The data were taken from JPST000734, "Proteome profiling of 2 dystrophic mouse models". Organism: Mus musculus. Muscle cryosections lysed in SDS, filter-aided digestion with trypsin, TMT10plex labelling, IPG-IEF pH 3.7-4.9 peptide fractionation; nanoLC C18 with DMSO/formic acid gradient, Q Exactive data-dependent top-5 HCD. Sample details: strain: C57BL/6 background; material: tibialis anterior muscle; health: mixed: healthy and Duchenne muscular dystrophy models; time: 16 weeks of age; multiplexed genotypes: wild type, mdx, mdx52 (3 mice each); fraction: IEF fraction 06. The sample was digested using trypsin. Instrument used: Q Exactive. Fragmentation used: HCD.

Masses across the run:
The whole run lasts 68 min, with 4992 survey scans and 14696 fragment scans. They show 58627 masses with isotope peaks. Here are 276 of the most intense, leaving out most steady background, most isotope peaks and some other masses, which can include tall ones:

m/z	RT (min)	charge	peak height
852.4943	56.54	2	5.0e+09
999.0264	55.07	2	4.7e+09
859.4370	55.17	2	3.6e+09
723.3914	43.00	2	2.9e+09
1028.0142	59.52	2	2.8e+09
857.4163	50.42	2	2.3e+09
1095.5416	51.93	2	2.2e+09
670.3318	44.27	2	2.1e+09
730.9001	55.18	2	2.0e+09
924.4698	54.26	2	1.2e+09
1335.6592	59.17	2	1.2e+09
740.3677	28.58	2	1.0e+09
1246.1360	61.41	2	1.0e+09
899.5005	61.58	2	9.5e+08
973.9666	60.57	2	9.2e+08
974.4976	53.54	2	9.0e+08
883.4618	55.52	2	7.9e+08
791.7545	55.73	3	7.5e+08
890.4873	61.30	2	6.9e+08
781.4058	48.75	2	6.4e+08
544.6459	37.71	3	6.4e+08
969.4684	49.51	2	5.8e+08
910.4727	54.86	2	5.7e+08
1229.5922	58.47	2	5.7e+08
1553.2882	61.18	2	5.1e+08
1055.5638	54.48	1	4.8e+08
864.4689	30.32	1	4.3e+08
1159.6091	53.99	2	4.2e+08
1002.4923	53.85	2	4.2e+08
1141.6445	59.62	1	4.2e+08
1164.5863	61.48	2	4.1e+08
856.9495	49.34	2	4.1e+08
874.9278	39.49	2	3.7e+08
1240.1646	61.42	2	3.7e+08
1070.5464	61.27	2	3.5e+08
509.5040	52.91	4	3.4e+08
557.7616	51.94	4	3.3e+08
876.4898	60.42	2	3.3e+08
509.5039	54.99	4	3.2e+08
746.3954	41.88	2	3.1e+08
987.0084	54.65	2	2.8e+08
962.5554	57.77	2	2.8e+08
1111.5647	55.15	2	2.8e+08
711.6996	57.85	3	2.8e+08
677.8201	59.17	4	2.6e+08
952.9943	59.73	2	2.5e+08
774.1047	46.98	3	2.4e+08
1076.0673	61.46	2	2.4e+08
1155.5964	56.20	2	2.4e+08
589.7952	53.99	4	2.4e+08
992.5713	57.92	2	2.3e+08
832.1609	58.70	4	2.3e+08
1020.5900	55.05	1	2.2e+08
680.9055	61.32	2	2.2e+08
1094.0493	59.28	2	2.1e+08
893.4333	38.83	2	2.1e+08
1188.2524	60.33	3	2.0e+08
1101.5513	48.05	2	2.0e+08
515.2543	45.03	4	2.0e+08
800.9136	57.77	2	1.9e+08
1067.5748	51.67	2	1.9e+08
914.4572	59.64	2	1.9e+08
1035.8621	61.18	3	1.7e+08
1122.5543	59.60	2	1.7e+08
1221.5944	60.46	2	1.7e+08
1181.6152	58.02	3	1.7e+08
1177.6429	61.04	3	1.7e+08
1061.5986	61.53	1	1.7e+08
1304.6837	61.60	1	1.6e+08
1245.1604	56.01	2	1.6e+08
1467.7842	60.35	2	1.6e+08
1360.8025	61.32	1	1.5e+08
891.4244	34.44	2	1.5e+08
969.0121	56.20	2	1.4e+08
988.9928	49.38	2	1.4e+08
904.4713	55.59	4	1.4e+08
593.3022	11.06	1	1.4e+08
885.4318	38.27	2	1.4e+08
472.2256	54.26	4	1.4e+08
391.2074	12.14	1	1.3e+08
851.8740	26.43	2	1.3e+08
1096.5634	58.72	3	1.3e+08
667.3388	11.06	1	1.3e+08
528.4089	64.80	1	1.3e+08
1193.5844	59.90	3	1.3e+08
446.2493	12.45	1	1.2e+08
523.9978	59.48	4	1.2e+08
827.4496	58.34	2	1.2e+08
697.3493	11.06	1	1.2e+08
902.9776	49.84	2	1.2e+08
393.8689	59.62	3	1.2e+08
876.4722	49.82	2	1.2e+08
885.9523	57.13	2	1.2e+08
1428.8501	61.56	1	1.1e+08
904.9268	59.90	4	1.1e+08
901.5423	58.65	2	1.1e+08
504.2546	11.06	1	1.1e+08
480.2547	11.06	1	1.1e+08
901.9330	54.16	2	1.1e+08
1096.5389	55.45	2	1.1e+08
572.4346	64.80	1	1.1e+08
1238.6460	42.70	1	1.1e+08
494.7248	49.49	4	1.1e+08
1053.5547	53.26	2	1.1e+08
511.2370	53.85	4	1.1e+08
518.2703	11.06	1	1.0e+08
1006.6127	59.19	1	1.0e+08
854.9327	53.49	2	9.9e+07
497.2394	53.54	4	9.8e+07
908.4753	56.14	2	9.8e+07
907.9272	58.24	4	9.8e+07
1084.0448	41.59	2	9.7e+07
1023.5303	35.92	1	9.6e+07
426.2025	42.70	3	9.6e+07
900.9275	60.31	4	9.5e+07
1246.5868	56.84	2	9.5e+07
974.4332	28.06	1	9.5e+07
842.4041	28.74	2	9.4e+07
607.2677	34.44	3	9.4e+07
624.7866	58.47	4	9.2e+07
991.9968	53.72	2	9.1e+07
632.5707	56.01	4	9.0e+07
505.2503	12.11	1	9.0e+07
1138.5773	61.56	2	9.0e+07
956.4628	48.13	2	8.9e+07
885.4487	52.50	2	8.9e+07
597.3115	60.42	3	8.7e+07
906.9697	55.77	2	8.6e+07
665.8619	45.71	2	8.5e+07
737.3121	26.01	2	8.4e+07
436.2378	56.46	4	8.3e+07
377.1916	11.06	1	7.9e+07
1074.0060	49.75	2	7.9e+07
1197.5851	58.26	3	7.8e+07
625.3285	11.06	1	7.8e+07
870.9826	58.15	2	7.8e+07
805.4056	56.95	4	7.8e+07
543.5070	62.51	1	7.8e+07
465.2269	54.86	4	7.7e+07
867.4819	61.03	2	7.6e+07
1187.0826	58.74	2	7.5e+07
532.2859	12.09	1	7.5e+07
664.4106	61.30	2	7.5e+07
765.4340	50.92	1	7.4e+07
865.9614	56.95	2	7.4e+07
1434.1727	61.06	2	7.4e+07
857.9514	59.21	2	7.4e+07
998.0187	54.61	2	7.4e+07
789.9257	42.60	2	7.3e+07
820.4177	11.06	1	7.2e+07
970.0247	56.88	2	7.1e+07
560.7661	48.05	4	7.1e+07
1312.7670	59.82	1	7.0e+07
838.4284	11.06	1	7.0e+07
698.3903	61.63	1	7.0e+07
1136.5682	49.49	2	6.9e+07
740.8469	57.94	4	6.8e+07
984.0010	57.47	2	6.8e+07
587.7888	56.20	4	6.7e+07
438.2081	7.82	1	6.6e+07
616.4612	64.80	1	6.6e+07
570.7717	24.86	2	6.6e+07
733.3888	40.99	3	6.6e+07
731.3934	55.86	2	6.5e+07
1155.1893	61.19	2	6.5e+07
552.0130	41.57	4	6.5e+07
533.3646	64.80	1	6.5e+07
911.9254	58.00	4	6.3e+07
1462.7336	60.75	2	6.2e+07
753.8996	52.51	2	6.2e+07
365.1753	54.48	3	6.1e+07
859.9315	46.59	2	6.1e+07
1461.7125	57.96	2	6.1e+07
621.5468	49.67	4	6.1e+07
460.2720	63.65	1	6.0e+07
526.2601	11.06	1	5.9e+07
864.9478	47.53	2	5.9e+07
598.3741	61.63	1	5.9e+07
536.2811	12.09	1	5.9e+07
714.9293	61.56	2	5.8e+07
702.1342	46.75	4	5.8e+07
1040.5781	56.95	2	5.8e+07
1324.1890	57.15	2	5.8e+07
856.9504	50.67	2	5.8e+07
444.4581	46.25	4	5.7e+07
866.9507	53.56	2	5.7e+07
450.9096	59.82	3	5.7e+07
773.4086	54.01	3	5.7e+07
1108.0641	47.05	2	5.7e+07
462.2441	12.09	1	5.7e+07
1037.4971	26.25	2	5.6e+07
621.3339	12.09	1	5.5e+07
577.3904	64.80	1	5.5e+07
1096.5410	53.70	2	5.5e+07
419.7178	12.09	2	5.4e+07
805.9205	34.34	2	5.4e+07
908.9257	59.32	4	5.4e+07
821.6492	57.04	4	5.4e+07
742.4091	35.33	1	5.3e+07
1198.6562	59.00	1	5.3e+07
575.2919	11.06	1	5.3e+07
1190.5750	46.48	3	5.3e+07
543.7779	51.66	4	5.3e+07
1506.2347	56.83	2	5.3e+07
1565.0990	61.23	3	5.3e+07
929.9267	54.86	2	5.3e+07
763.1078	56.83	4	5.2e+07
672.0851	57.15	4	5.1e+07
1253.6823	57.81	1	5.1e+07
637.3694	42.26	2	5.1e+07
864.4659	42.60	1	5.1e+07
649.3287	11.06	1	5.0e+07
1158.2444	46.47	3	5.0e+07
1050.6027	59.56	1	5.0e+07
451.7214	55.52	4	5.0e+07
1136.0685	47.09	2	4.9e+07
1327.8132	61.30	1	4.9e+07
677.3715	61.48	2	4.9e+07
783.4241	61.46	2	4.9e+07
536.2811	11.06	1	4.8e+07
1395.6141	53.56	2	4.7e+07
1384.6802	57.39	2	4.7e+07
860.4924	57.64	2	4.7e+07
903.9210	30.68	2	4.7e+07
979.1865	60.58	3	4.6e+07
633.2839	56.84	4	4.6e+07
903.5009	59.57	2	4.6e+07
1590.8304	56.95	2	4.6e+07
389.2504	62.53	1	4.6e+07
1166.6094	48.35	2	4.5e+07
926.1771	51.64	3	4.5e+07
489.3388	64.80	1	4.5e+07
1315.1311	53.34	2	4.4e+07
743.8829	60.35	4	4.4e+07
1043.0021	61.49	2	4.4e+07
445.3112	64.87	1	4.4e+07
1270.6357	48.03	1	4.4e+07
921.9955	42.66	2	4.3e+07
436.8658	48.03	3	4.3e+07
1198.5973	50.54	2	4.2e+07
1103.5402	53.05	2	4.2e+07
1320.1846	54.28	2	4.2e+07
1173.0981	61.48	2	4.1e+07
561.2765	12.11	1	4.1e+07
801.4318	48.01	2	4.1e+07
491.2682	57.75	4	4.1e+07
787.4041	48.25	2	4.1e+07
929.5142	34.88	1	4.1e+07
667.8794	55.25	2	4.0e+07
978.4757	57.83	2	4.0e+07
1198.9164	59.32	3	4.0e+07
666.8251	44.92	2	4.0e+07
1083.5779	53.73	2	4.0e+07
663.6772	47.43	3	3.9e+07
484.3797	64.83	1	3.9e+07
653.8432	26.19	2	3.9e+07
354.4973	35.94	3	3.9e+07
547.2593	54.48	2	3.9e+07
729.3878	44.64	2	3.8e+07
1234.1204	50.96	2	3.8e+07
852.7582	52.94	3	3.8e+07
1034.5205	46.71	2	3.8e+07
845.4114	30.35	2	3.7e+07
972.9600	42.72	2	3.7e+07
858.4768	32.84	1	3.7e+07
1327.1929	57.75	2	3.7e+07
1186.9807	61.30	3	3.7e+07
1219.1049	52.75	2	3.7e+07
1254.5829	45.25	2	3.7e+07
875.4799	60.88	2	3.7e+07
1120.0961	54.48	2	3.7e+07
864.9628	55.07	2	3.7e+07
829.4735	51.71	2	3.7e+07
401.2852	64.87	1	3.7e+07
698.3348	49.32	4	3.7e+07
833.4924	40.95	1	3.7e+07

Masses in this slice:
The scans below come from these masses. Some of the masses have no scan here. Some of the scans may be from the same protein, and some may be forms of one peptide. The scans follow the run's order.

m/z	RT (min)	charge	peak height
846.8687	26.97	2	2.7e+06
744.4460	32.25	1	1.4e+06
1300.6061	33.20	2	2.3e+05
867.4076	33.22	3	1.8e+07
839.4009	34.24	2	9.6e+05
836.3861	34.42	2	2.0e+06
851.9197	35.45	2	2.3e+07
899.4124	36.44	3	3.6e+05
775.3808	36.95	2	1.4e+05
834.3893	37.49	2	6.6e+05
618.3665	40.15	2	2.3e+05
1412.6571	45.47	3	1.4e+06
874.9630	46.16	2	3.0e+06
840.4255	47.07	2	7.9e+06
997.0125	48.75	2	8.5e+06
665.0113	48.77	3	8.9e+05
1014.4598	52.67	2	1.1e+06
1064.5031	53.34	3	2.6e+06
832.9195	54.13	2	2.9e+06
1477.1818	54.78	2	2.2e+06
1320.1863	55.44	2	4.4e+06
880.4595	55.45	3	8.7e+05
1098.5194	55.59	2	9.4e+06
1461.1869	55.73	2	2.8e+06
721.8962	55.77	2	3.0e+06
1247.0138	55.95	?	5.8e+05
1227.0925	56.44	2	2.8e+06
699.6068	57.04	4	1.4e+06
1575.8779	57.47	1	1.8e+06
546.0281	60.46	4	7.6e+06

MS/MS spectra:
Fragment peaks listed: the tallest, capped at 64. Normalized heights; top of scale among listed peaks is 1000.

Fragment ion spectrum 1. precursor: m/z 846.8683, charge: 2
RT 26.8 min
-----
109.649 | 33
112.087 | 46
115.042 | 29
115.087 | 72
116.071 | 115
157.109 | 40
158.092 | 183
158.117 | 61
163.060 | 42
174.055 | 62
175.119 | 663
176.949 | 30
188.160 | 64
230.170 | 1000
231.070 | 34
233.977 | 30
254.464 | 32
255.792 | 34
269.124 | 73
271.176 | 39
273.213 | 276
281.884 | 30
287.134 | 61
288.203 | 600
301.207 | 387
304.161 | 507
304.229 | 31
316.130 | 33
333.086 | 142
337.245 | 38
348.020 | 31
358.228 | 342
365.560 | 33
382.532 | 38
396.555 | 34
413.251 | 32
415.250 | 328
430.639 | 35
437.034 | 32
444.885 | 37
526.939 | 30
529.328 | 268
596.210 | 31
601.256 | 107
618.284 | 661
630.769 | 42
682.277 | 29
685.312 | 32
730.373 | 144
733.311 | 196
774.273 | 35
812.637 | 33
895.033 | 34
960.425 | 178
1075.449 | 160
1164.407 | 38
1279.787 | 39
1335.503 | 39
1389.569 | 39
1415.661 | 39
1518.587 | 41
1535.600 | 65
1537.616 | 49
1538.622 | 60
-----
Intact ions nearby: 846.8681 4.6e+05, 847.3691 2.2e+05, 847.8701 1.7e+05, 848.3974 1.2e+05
ID: (+229.16)-AGGPW(+31.99)DDDNAEER
Confidence: 90%
Source protein: Microtubule-associated protein (Map4, A0A0G2JFH2)
Fragment annotation:
112.087: imm. R-17
157.109: y1-18
158.092: y1-17
175.119: y1
230.170: intact tag
273.213: a1
287.134: y2-17
301.207: b1
304.161: y2
316.130: internal PW(+31.99)
358.228: b2
415.250: b3
601.256: y5-17
618.284: y5
730.373: b5
733.311: y6
960.425: b7
1075.449: b8
1164.407: y9-17
1335.503: y11
1389.569: b11

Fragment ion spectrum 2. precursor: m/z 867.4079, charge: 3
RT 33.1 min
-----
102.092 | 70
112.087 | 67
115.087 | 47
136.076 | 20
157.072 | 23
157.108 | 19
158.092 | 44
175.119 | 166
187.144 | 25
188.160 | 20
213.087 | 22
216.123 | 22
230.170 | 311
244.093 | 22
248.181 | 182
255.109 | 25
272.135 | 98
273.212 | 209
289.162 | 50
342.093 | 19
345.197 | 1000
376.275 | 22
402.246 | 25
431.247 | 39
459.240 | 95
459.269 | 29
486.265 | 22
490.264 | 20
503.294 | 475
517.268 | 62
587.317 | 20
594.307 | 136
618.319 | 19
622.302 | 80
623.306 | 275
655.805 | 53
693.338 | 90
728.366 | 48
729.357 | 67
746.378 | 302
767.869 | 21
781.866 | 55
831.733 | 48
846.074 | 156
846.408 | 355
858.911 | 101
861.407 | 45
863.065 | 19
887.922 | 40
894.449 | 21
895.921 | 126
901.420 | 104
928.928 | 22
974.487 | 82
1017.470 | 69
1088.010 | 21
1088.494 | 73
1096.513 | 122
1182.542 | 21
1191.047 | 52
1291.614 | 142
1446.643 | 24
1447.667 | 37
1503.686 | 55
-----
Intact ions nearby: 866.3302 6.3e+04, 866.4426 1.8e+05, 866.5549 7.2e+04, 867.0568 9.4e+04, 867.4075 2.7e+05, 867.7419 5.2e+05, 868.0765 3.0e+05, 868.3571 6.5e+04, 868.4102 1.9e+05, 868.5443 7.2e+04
ID: (+229.16)-N(+0.98)NYATM(+15.99)RPDSTEIDQDTINR
Confidence: 95%
Source protein: Collagen alpha-2(VI) chain (Col6a2, Q02788)
Fragment annotation:
112.087: imm. R-17
136.076: imm. Y
157.108: y1-18
158.092: y1-17
175.119: y1
213.087: internal PD
230.170: intact tag
244.093: internal DQ
272.135: y2-17
289.162: y2
345.197: b1
402.246: y3
431.247: a2
459.240: b2
486.265: y4-17
503.294: y4
594.307: a3
618.319: y5
622.302: b3
693.338: b4
728.366: y6-18
729.357: y6-17
746.378: y6
846.074: prec-64(3+)
846.408: prec-64(3+)+i
861.407: y7
974.487: y8
1291.614: y11
1503.686: y13

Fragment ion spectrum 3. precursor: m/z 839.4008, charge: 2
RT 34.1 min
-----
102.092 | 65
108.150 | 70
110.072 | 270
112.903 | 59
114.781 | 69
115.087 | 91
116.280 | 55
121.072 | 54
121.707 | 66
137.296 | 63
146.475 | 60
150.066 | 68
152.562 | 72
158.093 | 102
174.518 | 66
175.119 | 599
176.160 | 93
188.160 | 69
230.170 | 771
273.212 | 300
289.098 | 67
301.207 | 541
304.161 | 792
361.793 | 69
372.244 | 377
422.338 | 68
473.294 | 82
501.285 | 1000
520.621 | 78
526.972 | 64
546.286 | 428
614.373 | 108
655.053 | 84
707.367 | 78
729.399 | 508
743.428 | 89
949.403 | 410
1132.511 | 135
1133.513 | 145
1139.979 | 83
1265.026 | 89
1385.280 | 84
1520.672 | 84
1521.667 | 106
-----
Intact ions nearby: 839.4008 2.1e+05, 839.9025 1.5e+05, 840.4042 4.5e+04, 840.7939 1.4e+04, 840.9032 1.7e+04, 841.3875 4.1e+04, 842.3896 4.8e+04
ID: (+229.16)-AAEIDC(+57.02)QDIEER
Confidence: 99%
Source protein: Spectrin beta chain, erythrocytic (Sptb, P15508)
Fragment annotation:
158.093: y1-17
175.119: y1
230.170: intact tag
273.212: a1
289.098: internal C(+57.02)Q
301.207: b1
304.161: y2
372.244: b2
473.294: a3
501.285: b3
546.286: y4
614.373: b4
729.399: b5
949.403: y7
1132.511: b8
1133.513: b8+i

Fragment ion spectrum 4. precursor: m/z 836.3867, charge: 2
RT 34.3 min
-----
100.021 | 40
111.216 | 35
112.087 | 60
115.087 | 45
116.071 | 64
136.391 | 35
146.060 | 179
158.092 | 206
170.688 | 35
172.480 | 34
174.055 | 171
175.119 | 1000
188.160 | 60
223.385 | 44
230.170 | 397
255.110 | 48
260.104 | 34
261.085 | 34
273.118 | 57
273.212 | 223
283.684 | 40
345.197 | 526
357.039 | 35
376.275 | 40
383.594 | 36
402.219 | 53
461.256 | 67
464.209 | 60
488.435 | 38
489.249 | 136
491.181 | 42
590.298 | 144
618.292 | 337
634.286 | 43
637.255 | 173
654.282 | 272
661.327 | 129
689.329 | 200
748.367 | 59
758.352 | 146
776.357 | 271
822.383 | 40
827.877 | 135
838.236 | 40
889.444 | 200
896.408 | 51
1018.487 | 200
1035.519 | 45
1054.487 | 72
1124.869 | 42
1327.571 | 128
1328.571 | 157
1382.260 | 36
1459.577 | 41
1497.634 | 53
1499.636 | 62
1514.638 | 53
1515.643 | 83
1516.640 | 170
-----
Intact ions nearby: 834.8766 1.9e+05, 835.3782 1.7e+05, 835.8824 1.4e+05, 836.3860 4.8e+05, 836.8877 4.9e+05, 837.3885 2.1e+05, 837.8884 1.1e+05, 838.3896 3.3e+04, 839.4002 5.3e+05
ID: (+229.16)-DGSEASLEW(+3.99)SSDR
Confidence: 90%
Source protein: Laminin subunit gamma-1 (Lamc1, P02468)
Fragment annotation:
112.087: imm. R-17
158.092: y1-17
175.119: y1
230.170: intact tag
273.118: y2-17
345.197: b1
402.219: b2
461.256: a3
464.209: y4
489.249: b3
590.298: a4
618.292: b4
637.255: y5-17
654.282: y5
689.329: b5
748.367: a6
758.352: b6-18
776.357: b6
827.877: prec-17(2+)
889.444: b7
896.408: y7
1018.487: b8
1054.487: y9
1327.571: y12
1328.571: y12+i

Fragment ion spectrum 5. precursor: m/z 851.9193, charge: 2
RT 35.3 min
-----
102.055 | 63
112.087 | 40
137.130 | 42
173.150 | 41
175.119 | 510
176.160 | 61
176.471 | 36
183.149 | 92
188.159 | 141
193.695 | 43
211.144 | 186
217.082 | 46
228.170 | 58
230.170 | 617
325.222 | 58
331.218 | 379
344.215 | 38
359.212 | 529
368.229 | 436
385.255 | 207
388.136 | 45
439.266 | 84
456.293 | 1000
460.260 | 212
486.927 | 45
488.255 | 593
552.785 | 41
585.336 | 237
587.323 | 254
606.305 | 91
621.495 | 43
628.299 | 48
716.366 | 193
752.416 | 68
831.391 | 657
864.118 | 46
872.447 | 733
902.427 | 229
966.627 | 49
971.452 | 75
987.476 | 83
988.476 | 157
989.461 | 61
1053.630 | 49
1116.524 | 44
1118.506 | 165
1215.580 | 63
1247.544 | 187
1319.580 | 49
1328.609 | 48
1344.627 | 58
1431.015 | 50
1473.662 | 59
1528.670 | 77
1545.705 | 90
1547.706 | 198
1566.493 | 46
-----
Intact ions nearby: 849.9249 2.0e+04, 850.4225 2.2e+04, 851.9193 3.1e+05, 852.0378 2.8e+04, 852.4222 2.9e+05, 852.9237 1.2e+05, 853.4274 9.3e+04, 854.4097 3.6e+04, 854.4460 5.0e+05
ID: (+229.16)-EEVEDASEEAPLR
Confidence: 99%
Source protein: Isoform 2 of Sarcalumenin (Srl, Q7TQ48-1)
Fragment annotation:
102.055: imm. E
112.087: imm. R-17
175.119: y1
183.149: internal PL-28
211.144: internal PL
217.082: internal SE
230.170: intact tag
331.218: a1
359.212: b1
368.229: y3-17
385.255: y3
439.266: y4-17
456.293: y4
460.260: a2
488.255: b2
585.336: y5
587.323: b3
716.366: b4
831.391: b5
872.447: y8
902.427: b6
971.452: b7-18
987.476: y9
989.461: b7
1116.524: y10
1118.506: b8
1215.580: y11
1247.544: b9
1344.627: y12

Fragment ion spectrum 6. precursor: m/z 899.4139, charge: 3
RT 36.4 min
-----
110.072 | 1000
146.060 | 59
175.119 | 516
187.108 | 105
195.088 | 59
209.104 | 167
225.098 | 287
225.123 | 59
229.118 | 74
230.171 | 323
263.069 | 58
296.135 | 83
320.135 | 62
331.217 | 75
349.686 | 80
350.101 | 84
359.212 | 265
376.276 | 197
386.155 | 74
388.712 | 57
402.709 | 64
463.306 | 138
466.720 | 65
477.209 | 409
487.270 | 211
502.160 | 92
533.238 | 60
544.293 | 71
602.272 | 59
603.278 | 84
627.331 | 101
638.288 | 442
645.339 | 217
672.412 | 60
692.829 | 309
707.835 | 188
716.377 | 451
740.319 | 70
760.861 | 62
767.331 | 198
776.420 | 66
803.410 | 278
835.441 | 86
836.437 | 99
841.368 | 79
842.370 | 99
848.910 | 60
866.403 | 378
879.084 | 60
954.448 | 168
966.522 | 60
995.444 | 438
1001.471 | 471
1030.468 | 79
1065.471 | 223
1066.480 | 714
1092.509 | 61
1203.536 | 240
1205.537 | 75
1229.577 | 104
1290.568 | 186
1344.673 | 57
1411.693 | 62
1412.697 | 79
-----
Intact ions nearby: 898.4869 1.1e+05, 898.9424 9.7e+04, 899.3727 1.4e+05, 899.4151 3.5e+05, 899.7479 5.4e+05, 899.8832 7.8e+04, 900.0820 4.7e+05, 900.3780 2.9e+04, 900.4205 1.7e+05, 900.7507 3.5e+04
ID: (+229.16)-EQGTASM(+15.99)DVELSHAEVEGSW(+31.99)TR
Confidence: 85%
Source protein: Obscurin (Obscn, A2AAJ9)
Fragment annotation:
110.072: imm. H
175.119: y1
209.104: internal HA
225.098: internal SH
229.118: internal VE
230.171: intact tag
263.069: internal M(+15.99)D
296.135: internal SHA
331.217: a1
350.101: internal SM(+15.99)D
359.212: b1
477.209: y3-17
487.270: b2
544.293: b3
602.272: y10(2+)
627.331: b4-18
638.288: y5
645.339: b4
716.377: b5
767.331: y6
803.410: b6
866.403: y7
995.444: y8
1001.471: b8-64
1065.471: b8
1066.480: y9
1203.536: y10
1229.577: b10-64
1290.568: y11

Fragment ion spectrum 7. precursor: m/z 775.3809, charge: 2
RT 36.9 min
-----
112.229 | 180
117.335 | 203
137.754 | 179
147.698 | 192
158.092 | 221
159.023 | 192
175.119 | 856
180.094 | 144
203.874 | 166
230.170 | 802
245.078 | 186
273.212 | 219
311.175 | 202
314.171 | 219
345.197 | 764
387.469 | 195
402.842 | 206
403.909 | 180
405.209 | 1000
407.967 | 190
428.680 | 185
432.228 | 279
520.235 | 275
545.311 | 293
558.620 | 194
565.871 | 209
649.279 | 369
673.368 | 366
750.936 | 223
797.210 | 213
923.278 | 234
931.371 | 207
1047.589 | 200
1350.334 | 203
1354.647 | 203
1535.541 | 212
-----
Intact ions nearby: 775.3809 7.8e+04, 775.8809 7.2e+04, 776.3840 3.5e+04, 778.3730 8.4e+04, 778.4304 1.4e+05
ID: (+229.16)-DSIQLDEDSE(+14.02)R
Confidence: 85%
Source protein: Cullin-associated NEDD8-dissociated protein 2 (Cand2, Q6ZQ73)
Fragment annotation:
158.092: y1-17
175.119: y1
230.170: intact tag
245.078: internal DE
345.197: b1
405.209: y3
432.228: b2
520.235: y4
545.311: b3
649.279: y5
673.368: b4

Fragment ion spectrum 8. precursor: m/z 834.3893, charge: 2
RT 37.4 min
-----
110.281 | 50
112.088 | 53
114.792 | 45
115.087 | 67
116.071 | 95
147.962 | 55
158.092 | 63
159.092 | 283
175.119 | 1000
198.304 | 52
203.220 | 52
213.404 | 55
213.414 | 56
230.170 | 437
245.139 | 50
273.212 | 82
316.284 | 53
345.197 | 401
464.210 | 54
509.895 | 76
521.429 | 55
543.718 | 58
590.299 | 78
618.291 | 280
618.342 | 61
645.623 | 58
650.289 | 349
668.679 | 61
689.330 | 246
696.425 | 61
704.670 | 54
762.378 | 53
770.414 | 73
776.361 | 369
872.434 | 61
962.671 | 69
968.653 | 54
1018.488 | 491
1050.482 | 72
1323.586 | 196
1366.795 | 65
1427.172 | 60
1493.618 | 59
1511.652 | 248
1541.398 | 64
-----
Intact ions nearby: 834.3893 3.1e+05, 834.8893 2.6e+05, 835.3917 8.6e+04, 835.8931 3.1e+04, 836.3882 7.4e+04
Relative to scan 4, the neutral mass is about 3.99 Da lighter. The peaks in common include scan 4's b1, b4, b5, b6, b8, y1 and y4. Moved by the same mass: that scan's y5 to 650.289, y9 to 1050.482, y12 to 1323.586.
ID: (+229.16)-DGSEASLEWSSDR
Confidence: 99%
Source protein: Laminin subunit gamma-1 (Lamc1, P02468)
Fragment annotation:
112.088: imm. R-17
158.092: y1-17
159.092: imm. W
175.119: y1
230.170: intact tag
345.197: b1
464.210: y4
590.299: a4
618.291: b4
650.289: y5
689.330: b5
776.361: b6
1018.488: b8
1050.482: y9
1323.586: y12

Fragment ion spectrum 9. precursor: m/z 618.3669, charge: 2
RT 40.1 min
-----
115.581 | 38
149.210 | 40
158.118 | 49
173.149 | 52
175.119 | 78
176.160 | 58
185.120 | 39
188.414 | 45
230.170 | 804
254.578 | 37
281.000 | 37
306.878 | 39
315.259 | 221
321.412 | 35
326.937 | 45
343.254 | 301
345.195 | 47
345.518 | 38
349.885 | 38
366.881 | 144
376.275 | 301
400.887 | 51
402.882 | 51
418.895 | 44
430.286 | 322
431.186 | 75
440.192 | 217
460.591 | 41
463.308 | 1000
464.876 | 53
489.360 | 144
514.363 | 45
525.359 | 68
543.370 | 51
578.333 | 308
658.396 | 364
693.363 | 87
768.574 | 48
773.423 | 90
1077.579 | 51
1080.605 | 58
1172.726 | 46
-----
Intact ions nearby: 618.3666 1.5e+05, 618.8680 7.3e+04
ID: (+229.16)-TVIDDSK(+229.16)
Confidence: 95%
Source protein: Aryl-hydrocarbon-interacting protein-like 1 (Aipl1, Q924K1)
Fragment annotation:
230.170: intact tag
376.275: y1
430.286: b2
463.308: y2
525.359: b3-18
543.370: b3
578.333: y3
658.396: b4
693.363: y4
773.423: b5

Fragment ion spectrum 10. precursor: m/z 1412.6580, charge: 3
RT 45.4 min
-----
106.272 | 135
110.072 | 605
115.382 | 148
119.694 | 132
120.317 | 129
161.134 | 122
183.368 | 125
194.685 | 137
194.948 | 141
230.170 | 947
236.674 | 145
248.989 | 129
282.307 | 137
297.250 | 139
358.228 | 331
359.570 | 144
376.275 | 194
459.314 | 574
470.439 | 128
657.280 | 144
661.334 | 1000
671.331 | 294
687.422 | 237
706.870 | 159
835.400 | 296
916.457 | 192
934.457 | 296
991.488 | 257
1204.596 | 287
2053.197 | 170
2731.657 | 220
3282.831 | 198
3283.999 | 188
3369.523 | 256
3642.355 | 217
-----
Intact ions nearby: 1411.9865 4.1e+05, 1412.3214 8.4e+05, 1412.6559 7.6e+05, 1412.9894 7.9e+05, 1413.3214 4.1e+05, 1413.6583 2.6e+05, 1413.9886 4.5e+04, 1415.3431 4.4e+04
ID: (+229.16)-QTSDSSVGVNHVSSTTSLGEDYEDDDLVNSDEVM(+15.99)K(+229.16) via the M+2 peak
Confidence: 60%
Source protein: Atlastin-2 (Atl2, Q6PA06), if the peptide is right
Fragment annotation:
110.072: imm. H
230.170: intact tag
358.228: b1
376.275: y1
459.314: y2-64
661.334: b4
671.331: b11(2+)
687.422: y4-64
835.400: b6
916.457: b7-18
991.488: b8
1204.596: b10

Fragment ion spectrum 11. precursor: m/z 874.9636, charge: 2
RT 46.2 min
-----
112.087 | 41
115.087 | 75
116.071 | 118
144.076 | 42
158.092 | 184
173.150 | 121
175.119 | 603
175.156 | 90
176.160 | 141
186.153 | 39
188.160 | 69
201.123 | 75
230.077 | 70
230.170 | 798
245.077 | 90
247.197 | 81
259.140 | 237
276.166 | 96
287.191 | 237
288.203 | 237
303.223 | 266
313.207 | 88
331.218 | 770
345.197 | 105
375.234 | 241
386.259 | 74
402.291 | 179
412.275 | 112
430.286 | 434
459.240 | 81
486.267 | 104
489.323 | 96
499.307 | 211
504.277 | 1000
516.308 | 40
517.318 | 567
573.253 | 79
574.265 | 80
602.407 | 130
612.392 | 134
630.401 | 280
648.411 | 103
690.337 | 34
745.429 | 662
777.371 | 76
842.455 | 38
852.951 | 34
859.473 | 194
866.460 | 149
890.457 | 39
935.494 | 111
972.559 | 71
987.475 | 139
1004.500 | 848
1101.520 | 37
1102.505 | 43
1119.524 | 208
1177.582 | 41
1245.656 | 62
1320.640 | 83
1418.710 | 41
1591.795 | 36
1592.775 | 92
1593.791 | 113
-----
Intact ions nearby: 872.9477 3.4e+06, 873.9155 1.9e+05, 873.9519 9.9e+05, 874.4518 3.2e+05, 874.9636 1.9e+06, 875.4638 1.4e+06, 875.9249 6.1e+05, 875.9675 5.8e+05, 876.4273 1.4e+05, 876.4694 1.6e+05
ID: (+229.16)-TVSLN(+0.98)NLSADEVTR
Confidence: 99%
Source protein: NADH dehydrogenase [ubiquinone] 1 alpha subcomplex subunit 2 (Ndufa2, Q9CQ75)
Fragment annotation:
112.087: imm. R-17
158.092: y1-17
175.119: y1
201.123: internal SL
230.077: internal N(+0.98)N
230.170: intact tag
245.077: internal DE
259.140: y2-17
276.166: y2
303.223: a1
331.218: b1
375.234: y3
402.291: a2
412.275: b2-18
430.286: b2
486.267: y4-18
489.323: a3
499.307: b3-18
504.277: y4
517.318: b3
602.407: a4
612.392: b4-18
630.401: b4
690.337: y6
745.429: b5
777.371: y7
859.473: b6
890.457: y8
972.559: b7
987.475: y9-17
1004.500: y9
1101.520: y10-18
1102.505: y10-17
1119.524: y10
1245.656: b10
1418.710: y13

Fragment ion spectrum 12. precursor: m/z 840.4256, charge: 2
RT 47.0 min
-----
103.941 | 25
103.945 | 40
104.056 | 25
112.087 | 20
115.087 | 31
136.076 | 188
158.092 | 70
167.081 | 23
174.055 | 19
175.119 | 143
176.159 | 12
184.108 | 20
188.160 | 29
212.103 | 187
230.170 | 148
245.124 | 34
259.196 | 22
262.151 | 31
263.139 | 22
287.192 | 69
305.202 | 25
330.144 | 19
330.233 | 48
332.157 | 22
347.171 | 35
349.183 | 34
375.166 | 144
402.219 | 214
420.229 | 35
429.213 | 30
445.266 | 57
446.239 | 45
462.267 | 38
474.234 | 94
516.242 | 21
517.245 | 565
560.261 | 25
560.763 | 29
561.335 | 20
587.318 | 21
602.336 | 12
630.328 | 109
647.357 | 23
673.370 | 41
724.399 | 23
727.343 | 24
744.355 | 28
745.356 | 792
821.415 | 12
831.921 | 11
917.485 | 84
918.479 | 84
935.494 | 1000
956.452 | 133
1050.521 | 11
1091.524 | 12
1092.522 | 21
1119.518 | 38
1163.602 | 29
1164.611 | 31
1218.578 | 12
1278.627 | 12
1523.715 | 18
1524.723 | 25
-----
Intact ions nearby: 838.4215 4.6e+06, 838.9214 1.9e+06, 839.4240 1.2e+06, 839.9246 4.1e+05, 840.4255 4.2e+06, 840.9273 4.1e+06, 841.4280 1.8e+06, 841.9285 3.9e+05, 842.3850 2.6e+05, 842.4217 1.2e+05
ID: (+229.16)-GDDLDPNYVLSSR
Confidence: 99%
Source protein: Creatine kinase M-type (Ckm, P07310) (or a close relative)
Fragment annotation:
112.087: imm. R-17
136.076: imm. Y
158.092: y1-17
175.119: y1
184.108: internal PN-28
212.103: internal PN
230.170: intact tag
245.124: y2-17
259.196: a1
262.151: y2
263.139: internal YV
287.192: b1
332.157: y3-17
349.183: y3
375.166: internal PNY
402.219: b2
462.267: y4
474.234: internal PNYV
517.245: b3
561.335: y5
587.318: internal PNYVL
602.336: a4
630.328: b4
724.399: y6
727.343: b5-18
745.356: b5
821.415: y7-17
917.485: y8-18
935.494: y8
956.452: b7
1050.521: y9
1091.524: a8
1119.518: b8
1163.602: y10
1164.611: y10+i
1218.578: b9
1278.627: y11

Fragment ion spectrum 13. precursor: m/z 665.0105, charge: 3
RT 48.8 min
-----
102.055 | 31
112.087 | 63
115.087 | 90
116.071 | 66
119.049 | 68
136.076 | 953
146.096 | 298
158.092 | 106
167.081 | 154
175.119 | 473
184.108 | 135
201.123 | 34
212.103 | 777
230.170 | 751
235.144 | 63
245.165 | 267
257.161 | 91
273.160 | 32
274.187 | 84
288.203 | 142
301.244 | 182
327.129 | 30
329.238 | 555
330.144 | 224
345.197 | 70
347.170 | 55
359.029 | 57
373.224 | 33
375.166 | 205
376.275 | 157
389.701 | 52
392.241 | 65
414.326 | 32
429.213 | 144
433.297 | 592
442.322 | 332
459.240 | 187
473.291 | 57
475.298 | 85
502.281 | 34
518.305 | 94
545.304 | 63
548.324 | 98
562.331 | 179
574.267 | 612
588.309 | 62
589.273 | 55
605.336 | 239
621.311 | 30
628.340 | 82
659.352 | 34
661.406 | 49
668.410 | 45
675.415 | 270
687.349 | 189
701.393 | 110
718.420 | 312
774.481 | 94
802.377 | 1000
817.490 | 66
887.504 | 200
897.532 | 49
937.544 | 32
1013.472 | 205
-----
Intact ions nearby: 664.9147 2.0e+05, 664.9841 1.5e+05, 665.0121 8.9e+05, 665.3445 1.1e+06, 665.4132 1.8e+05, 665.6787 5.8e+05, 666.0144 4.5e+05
ID: (+229.16)-GGDDLDPNYVLSSR(+0.98)VR
Confidence: 90%
Source protein: Creatine kinase M-type (Ckm, P07310) (or a close relative)
Fragment annotation:
112.087: imm. R-17
136.076: imm. Y
158.092: y1-17
175.119: y1
230.170: intact tag
257.161: y2-17
274.187: y2
327.129: internal DPN
375.166: internal PNY
459.240: b3
518.305: y4
574.267: b4
588.309: y5-17
605.336: y5
659.352: a5
687.349: b5
701.393: y6-17
718.420: y6
802.377: b6
817.490: y7
1013.472: b8

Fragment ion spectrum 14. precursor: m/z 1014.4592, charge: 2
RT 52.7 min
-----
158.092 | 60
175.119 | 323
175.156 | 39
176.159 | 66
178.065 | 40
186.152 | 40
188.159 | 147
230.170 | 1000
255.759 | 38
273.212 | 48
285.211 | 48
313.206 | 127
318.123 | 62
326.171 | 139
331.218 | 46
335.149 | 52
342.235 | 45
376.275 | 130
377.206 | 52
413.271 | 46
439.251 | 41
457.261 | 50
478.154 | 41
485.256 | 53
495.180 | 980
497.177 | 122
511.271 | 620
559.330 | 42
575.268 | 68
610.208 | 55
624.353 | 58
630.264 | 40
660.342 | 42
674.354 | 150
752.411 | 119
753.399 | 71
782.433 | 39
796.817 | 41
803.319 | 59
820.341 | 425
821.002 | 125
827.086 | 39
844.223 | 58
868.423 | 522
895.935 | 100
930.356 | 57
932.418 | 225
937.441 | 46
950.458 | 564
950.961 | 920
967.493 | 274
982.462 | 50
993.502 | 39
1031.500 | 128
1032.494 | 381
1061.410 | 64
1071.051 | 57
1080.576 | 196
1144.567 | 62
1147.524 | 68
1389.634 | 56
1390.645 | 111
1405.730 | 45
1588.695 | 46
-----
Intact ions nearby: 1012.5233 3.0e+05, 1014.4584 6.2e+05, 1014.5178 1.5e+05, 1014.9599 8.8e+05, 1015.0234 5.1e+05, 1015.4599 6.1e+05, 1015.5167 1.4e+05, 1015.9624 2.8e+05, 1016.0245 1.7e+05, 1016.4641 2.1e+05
ID: (+229.16)-M(+15.99)M(+15.99)DLEDVIPLDC(+57.02)C(+57.02)R
Confidence: 99%
Source protein: Ubiquitin carboxyl-terminal hydrolase 47 (Usp47, Q8BY87)
Fragment annotation:
158.092: y1-17
175.119: y1
230.170: intact tag
318.123: y2-17
326.171: internal PLD
335.149: y2
377.206: b1
478.154: y3-17
495.180: y3
575.268: b3-64
610.208: y4
803.319: y6-17
820.341: y6
932.418: b6-64
982.462: prec-64(2+)
1032.494: y8
1144.567: b8-64
1147.524: y9

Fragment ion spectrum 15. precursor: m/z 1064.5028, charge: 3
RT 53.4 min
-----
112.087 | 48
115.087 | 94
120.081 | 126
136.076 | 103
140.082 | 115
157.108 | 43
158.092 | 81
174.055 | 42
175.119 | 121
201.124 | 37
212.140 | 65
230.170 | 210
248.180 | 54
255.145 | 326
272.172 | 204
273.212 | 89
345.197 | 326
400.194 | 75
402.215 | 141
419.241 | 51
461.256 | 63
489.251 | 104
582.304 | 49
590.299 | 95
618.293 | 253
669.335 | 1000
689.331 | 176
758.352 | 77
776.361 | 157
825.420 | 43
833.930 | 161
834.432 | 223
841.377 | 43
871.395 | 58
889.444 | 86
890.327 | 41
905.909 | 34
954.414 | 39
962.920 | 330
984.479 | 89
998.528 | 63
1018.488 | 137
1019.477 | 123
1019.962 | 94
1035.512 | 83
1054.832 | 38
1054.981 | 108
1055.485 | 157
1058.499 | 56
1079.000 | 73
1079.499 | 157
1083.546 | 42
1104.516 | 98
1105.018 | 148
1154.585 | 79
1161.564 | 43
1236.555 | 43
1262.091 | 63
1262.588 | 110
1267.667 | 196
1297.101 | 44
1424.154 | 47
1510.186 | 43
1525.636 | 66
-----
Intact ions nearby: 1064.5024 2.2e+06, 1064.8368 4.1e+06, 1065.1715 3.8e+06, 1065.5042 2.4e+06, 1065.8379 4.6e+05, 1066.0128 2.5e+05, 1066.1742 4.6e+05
Against scan 8, the neutral mass is about 1523.72 Da heavier. The peaks in common include scan 8's b1, b4, b5, b6, b8 and y1.
ID: (+229.16)-DGSEASLEW(+31.99)SSDRQDIAVISDSYFPR
Confidence: 90%
Source protein: Laminin subunit gamma-1 (Lamc1, P02468)
Fragment annotation:
112.087: imm. R-17
120.081: imm. F
136.076: imm. Y
157.108: y1-18
158.092: y1-17
175.119: y1
201.124: internal SL
230.170: intact tag
255.145: y2-17
272.172: y2
345.197: b1
400.194: internal DRQ
402.215: b2
419.241: y3
461.256: a3
489.251: b3
582.304: y4
590.299: a4
618.293: b4
669.335: y5
689.331: b5
758.352: b6-18
776.361: b6
825.420: y14-17(2+)
833.930: y14(2+)
834.432: y14(2+)+i
841.377: b13(2+)
871.395: y7
889.444: b7
954.414: b15-17(2+)
962.920: b15(2+)
984.479: y8
1018.488: b8
1054.981: b17(2+)
1055.485: b17(2+)+i
1058.499: prec-18(3+)
1079.000: y18-17(2+)
1079.499: y18-17(2+)+i
1083.546: y9
1104.516: b18(2+)
1105.018: b18(2+)+i
1154.585: y10
1236.555: b9
1262.091: b21(2+)
1262.588: b21(2+)+i
1267.667: y11
1297.101: b22-17(2+)
1424.154: y25(2+)
1525.636: b12

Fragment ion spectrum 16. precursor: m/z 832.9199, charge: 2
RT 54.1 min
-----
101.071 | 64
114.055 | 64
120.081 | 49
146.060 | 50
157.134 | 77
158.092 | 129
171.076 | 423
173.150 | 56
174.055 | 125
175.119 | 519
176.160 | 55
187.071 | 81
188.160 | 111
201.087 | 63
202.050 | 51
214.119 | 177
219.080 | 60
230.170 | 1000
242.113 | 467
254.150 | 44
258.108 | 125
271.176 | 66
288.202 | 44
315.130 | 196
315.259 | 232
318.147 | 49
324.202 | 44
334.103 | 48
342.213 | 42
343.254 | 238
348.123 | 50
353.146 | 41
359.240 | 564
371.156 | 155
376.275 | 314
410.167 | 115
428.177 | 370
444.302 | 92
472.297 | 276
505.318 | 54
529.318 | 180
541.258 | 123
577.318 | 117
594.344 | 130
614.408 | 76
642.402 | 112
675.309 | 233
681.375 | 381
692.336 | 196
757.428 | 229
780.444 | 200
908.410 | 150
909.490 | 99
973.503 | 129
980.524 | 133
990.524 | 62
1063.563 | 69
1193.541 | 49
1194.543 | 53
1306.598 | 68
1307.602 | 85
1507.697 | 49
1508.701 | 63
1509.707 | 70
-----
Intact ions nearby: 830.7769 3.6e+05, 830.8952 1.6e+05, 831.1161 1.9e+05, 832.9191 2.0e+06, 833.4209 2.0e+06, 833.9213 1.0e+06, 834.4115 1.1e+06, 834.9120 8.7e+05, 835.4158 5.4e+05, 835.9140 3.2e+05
ID: (+229.16)-LEGLDTDW(+31.99)DALR
Confidence: 90%
Source protein: Spectrin beta chain, erythrocytic (Sptb, P15508)
Fragment annotation:
158.092: y1-17
175.119: y1
230.170: intact tag
271.176: y2-17
288.202: y2
315.259: a1
342.213: y3-17
343.254: b1
359.240: y3
444.302: a2
472.297: b2
529.318: b3
614.408: a4
642.402: b4
675.309: y5-17
692.336: y5
757.428: b5
908.410: y7
973.503: b7
1193.541: y10
1194.543: y10+i
1306.598: b9
1307.602: b9+i

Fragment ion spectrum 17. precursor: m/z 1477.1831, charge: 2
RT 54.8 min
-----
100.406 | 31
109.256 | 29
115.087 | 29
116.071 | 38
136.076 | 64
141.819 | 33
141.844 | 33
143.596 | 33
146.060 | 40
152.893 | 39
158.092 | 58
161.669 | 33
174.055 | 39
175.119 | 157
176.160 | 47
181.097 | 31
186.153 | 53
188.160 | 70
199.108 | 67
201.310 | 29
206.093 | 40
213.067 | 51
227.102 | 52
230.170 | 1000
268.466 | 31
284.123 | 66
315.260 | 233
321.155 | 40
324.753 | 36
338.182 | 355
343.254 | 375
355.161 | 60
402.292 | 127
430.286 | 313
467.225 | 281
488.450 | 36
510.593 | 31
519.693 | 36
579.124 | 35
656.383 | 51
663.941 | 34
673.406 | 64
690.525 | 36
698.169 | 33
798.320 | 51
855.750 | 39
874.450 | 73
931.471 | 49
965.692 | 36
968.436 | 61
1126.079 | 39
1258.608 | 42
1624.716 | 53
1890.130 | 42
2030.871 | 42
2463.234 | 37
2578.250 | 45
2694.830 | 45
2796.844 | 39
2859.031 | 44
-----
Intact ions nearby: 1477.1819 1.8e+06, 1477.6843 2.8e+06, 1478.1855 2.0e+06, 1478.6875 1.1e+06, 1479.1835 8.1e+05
ID: (+229.16)-LSPEW(+31.99)GPTEAPEFPGEAVSEDEYR
Confidence: 90%
Source protein: Obscurin (Obscn, A2AAJ9)
Fragment annotation:
136.076: imm. Y
158.092: y1-17
175.119: y1
181.097: internal PT-18
199.108: internal PT
227.102: internal PE
230.170: intact tag
284.123: internal PGE
315.260: a1
321.155: y2-17
338.182: y2
343.254: b1
355.161: internal PGEA
402.292: a2
430.286: b2
467.225: y3
656.383: b4
798.320: y6
874.450: b5
931.471: b6
968.436: y8
1258.608: b9
1624.716: y14

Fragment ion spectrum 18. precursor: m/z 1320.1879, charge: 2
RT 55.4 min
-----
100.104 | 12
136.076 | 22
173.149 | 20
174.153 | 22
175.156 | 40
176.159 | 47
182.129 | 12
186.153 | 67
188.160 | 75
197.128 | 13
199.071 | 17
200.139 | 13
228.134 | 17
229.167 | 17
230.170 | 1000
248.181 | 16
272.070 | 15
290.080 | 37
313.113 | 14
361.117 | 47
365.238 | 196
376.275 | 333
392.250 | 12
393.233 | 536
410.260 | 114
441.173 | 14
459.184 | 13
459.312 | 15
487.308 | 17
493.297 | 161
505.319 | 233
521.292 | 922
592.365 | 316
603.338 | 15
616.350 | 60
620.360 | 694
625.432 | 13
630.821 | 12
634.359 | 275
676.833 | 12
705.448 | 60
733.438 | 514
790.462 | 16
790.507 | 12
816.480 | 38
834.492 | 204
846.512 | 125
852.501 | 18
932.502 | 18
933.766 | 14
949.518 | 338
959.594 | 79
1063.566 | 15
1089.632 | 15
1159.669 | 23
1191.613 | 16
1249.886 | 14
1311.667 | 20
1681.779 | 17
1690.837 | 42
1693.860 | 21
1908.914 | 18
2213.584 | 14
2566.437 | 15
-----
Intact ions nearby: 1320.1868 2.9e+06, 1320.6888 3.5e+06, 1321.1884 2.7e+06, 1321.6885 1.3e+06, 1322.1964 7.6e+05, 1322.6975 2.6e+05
ID: (+229.16)-YQVITN(+0.98)GGQC(+57.02)EAELIVEEK(+229.16)
Confidence: 99%
Source protein: Myosin-binding protein C, fast-type (Mybpc2, Q5XKE0)
Fragment annotation:
136.076: imm. Y
200.139: internal QV-28
228.134: internal QV
230.170: intact tag
272.070: internal C(+57.02)E-18
290.080: internal C(+57.02)E
361.117: internal C(+57.02)EA
365.238: a1
376.275: y1
393.233: b1
487.308: y2-18
493.297: a2
505.319: y2
521.292: b2
592.365: a3
603.338: b3-17
616.350: y3-18
620.360: b3
634.359: y3
705.448: a4
733.438: b4
816.480: b5-18
834.492: b5
846.512: y5
949.518: b6
959.594: y6
1063.566: b8
1159.669: y8
1191.613: b9
1311.667: prec-17(2+)
1690.837: y13

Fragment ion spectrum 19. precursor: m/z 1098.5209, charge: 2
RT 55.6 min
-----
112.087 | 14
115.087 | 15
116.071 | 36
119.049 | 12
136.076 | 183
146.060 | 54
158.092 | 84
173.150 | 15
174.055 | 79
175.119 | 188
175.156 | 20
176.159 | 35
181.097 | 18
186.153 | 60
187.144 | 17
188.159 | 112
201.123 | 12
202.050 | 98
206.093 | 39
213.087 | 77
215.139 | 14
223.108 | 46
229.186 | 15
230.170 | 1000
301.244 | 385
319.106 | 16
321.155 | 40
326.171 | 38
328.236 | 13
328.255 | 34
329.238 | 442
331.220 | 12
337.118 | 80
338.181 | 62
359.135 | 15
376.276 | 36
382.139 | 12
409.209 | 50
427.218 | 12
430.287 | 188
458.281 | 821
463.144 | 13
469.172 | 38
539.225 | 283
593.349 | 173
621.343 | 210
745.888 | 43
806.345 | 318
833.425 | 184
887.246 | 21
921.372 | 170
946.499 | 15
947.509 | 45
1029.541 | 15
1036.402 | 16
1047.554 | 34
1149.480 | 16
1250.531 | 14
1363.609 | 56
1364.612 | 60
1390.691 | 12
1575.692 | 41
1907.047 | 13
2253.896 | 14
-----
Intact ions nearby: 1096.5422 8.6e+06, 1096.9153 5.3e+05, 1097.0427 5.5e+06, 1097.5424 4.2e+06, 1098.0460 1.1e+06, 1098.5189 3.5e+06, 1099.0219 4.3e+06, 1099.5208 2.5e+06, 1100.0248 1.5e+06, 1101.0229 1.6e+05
ID: (+229.16)-VEYPDLTIDDSYW(+31.99)YR
Confidence: 90%
Source protein: Laminin subunit alpha-2 (Lama2, Q60675)
Fragment annotation:
112.087: imm. R-17
136.076: imm. Y
158.092: y1-17
175.119: y1
187.144: internal LT-28
213.087: internal PD
215.139: internal LT
230.170: intact tag
301.244: a1
321.155: y2-17
326.171: internal PDL
329.238: b1
338.181: y2
382.139: internal YW(+31.99)
427.218: internal PDLT
430.287: a2
458.281: b2
469.172: internal SYW(+31.99)
539.225: y3-17
593.349: a3
621.343: b3
806.345: y5
833.425: b5
921.372: y6
946.499: b6
1029.541: b7-18
1036.402: y7
1047.554: b7
1149.480: y8
1250.531: y9
1363.609: y10
1364.612: y10+i
1390.691: b10
1575.692: y12

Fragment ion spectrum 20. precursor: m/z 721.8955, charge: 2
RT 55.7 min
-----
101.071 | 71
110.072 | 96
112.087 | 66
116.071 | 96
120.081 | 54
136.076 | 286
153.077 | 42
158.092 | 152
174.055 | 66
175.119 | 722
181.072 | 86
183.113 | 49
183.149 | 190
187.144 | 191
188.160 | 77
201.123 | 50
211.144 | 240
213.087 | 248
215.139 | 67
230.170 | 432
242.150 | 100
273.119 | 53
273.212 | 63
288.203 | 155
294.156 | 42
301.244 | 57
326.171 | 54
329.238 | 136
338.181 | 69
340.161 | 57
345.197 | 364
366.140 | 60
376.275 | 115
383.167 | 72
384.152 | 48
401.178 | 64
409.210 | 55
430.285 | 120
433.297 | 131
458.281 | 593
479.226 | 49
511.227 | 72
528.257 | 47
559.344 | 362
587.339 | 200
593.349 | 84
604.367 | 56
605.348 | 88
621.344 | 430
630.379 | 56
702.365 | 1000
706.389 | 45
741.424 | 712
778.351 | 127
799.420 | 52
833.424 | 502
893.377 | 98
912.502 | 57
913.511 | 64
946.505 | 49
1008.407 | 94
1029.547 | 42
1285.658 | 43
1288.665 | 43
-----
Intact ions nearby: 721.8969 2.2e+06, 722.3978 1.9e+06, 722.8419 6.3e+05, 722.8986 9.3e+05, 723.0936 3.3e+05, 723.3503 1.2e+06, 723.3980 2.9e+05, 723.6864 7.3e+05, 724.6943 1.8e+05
ID: (+229.16)-DLFD(-18.01)PIIQDR
Confidence: 85%
Source protein: Creatine kinase M-type (Ckm, P07310)
Fragment annotation:
101.071: imm. Q
112.087: imm. R-17
120.081: imm. F
158.092: y1-17
175.119: y1
183.149: internal PI-28
211.144: internal PI
230.170: intact tag
242.150: internal IQ
273.119: y2-17
345.197: b1
401.178: y3-17
430.285: a2
458.281: b2
587.339: b3-18
605.348: b3
702.365: b4
741.424: y6
799.420: b5
912.502: b6
913.511: b6+i

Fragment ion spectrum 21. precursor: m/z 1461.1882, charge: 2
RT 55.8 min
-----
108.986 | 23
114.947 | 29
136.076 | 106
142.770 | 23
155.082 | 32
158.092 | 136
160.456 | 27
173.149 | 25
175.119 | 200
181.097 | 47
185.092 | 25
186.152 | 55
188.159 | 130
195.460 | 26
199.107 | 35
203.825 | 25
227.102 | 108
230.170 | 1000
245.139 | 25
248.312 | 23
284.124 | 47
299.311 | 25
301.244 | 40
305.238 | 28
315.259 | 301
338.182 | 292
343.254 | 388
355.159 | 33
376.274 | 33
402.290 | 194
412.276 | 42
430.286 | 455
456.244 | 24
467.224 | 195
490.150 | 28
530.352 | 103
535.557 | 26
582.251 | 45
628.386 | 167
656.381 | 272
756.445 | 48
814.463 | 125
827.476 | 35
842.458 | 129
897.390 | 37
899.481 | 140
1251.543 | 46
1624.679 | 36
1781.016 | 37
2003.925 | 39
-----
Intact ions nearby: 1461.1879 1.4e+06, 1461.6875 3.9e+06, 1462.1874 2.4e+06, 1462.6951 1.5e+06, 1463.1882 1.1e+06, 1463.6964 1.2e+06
Relative to scan 17, this peptide measures about 31.99 Da lighter. Shared peaks include scan 17's b1, b2, b4, y1, y2 and y3. Shifted by that mass: that scan's b5 to 842.458, b6 to 899.481.
ID: (+229.16)-LSPEWGPTEAPEFPGEAVSEDEYR
Confidence: 90%
Source protein: Obscurin (Obscn, A2AAJ9)
Fragment annotation:
136.076: imm. Y
155.082: internal GP
158.092: y1-17
175.119: y1
181.097: internal PT-18
185.092: internal SP
199.107: internal PT
227.102: internal PE
230.170: intact tag
284.124: internal PGE
315.259: a1
338.182: y2
343.254: b1
355.159: internal PGEA
402.290: a2
412.276: b2-18
430.286: b2
467.224: y3
582.251: y4
628.386: a4
656.381: b4
814.463: a5
842.458: b5
897.390: y7
899.481: b6
1251.543: y11

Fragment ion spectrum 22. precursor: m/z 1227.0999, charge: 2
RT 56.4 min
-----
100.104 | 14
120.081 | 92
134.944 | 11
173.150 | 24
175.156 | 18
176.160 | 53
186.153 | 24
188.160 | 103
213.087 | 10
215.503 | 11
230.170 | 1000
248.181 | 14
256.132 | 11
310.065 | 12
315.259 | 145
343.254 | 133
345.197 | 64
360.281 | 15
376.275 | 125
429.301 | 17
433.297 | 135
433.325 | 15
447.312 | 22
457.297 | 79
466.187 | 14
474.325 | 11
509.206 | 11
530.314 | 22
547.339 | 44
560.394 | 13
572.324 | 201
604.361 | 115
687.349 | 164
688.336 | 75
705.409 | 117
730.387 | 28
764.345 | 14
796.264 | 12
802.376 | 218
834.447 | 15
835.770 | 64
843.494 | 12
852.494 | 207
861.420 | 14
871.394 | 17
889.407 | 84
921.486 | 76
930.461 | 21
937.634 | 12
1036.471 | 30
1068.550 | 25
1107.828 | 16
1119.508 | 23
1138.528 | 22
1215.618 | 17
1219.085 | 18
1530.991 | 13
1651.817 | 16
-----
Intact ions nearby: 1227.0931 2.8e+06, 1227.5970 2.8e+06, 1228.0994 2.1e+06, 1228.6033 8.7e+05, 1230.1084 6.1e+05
ID: (+229.16)-INDDDSFTTFFSETGNGK(+229.16)
Confidence: 99%
Source protein: Tubulin alpha-8 chain (Tuba8, Q9JJZ2)
Fragment annotation:
120.081: imm. F
230.170: intact tag
315.259: a1
343.254: b1
376.275: y1
429.301: a2
433.297: y2
457.297: b2
530.314: y3-17
547.339: y3
572.324: b3
604.361: y4
687.349: b4
705.409: y5
802.376: b5
834.447: y6
861.420: a6
871.394: b6-18
889.407: b6
921.486: y7
1036.471: b7
1068.550: y8
1119.508: b8-18
1215.618: y9
1651.817: y13

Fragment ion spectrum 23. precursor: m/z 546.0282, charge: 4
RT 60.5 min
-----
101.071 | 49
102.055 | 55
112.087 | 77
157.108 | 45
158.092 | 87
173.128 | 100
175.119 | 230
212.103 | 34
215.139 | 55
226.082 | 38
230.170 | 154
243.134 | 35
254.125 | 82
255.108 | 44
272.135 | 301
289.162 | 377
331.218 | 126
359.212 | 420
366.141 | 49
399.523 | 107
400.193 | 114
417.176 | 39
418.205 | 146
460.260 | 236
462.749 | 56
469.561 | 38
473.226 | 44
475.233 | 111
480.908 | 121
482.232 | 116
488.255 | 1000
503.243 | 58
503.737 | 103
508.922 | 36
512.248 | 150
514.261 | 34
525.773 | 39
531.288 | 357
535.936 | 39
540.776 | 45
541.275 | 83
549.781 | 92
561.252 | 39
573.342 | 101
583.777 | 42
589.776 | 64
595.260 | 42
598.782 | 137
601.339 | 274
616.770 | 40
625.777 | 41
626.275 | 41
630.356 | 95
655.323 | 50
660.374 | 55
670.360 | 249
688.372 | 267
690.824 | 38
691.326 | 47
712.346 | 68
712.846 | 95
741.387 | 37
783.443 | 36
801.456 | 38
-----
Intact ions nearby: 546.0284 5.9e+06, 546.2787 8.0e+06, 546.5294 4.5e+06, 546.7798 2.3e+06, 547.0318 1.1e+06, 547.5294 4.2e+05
ID: (+229.16)-EEISLLEDLNQVIENR with a calcium ion in place of two protons (+37.947 Da) (unlocalised)
Confidence: 90%
Source protein: Isoform 2 of Sarcalumenin (Srl, Q7TQ48-1) (or a close relative)
Fragment annotation:
101.071: imm. Q
102.055: imm. E
112.087: imm. R-17
157.108: y1-18
158.092: y1-17
175.119: y1
215.139: internal EI-28
230.170: intact tag
243.134: internal EI
272.135: y2-17
289.162: y2
331.218: a1
359.212: b1
400.193: y3-18
418.205: y3
460.260: a2
488.255: b2
514.261: y4-17
531.288: y4
573.342: a3
601.339: b3
630.356: y5
660.374: a4
670.360: b4-18
688.372: b4
690.824: y11(2+)
691.326: y11(2+)+i
741.387: y6-17
783.443: b5-18
801.456: b5

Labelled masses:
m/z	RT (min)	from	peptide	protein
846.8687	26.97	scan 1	(+229.16)-AGGPW(+31.99)DDDNAEER	Map4
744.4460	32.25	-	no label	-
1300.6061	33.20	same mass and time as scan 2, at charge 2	(+229.16)-N(+0.98)NYATM(+15.99)RPDSTEIDQDTINR	Col6a2
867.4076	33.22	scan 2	(+229.16)-N(+0.98)NYATM(+15.99)RPDSTEIDQDTINR	Col6a2
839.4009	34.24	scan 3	(+229.16)-AAEIDC(+57.02)QDIEER	Sptb
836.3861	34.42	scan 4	(+229.16)-DGSEASLEW(+3.99)SSDR	Lamc1
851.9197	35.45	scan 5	(+229.16)-EEVEDASEEAPLR	Srl
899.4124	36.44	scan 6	(+229.16)-EQGTASM(+15.99)DVELSHAEVEGSW(+31.99)TR	Obscn
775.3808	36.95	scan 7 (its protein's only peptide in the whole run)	(+229.16)-DSIQLDEDSE(+14.02)R	Cand2 (rests on one peptide)
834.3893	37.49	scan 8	(+229.16)-DGSEASLEWSSDR	Lamc1
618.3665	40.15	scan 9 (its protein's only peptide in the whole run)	(+229.16)-TVIDDSK(+229.16)	Aipl1 (rests on one peptide)
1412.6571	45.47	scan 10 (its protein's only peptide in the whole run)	(+229.16)-QTSDSSVGVNHVSSTTSLGEDYEDDDLVNSDEVM(+15.99)K(+229.16) via the M+2 peak (uncertain)	Atl2, if the peptide is right (rests on one peptide)
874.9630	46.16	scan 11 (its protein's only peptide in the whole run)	(+229.16)-TVSLN(+0.98)NLSADEVTR	Ndufa2 (rests on one peptide)
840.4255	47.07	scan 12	(+229.16)-GDDLDPNYVLSSR	Ckm (or a close relative)
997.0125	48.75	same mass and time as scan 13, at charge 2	(+229.16)-GGDDLDPNYVLSSR(+0.98)VR	Ckm (or a close relative)
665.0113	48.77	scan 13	(+229.16)-GGDDLDPNYVLSSR(+0.98)VR	Ckm (or a close relative)
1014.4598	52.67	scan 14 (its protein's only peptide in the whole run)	(+229.16)-M(+15.99)M(+15.99)DLEDVIPLDC(+57.02)C(+57.02)R	Usp47 (rests on one peptide)
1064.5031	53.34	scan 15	(+229.16)-DGSEASLEW(+31.99)SSDRQDIAVISDSYFPR	Lamc1
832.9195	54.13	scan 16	(+229.16)-LEGLDTDW(+31.99)DALR	Sptb
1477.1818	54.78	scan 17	(+229.16)-LSPEW(+31.99)GPTEAPEFPGEAVSEDEYR	Obscn
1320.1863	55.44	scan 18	(+229.16)-YQVITN(+0.98)GGQC(+57.02)EAELIVEEK(+229.16)	Mybpc2
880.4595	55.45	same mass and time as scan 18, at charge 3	(+229.16)-YQVITN(+0.98)GGQC(+57.02)EAELIVEEK(+229.16)	Mybpc2
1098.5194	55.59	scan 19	(+229.16)-VEYPDLTIDDSYW(+31.99)YR	Lama2
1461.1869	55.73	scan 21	(+229.16)-LSPEWGPTEAPEFPGEAVSEDEYR	Obscn
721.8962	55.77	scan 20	(+229.16)-DLFD(-18.01)PIIQDR	Ckm
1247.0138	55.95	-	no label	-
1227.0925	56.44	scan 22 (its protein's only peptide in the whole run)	(+229.16)-INDDDSFTTFFSETGNGK(+229.16)	Tuba8 (rests on one peptide)
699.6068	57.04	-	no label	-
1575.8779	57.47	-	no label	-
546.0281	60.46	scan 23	(+229.16)-EEISLLEDLNQVIENR + a calcium ion in place of two protons (+37.947 Da) (site open)	Srl (or a close relative)

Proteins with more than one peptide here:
- Scans 3 and 16: 2 peptides of Spectrin beta chain, erythrocytic (Sptb, P15508). These scans cover residues 1135-1146 and 1539-1550 of its 2128 residues.
- Scans 4, 8 and 15: 2 peptides of Laminin subunit gamma-1 (Lamc1, P02468). These scans cover residues 530-555 of its 1607 residues.
- Scans 5 and 23: 2 peptides of Isoform 2 of Sarcalumenin (Srl, Q7TQ48-1). These scans cover residues 458-470 and 747-762 of its 910 residues. 1 of the peptides could also come from a close relative.
- Scans 6, 17 and 21: 2 peptides of Obscurin (Obscn, A2AAJ9). These scans cover residues 2523-2544 and 6617-6640 of its 8886 residues.
- Scans 12, 13 and 20: 3 peptides of Creatine kinase M-type (Ckm, P07310). These scans cover residues 87-96 and 117-132 of its 381 residues. 2 of the peptides could also come from a close relative.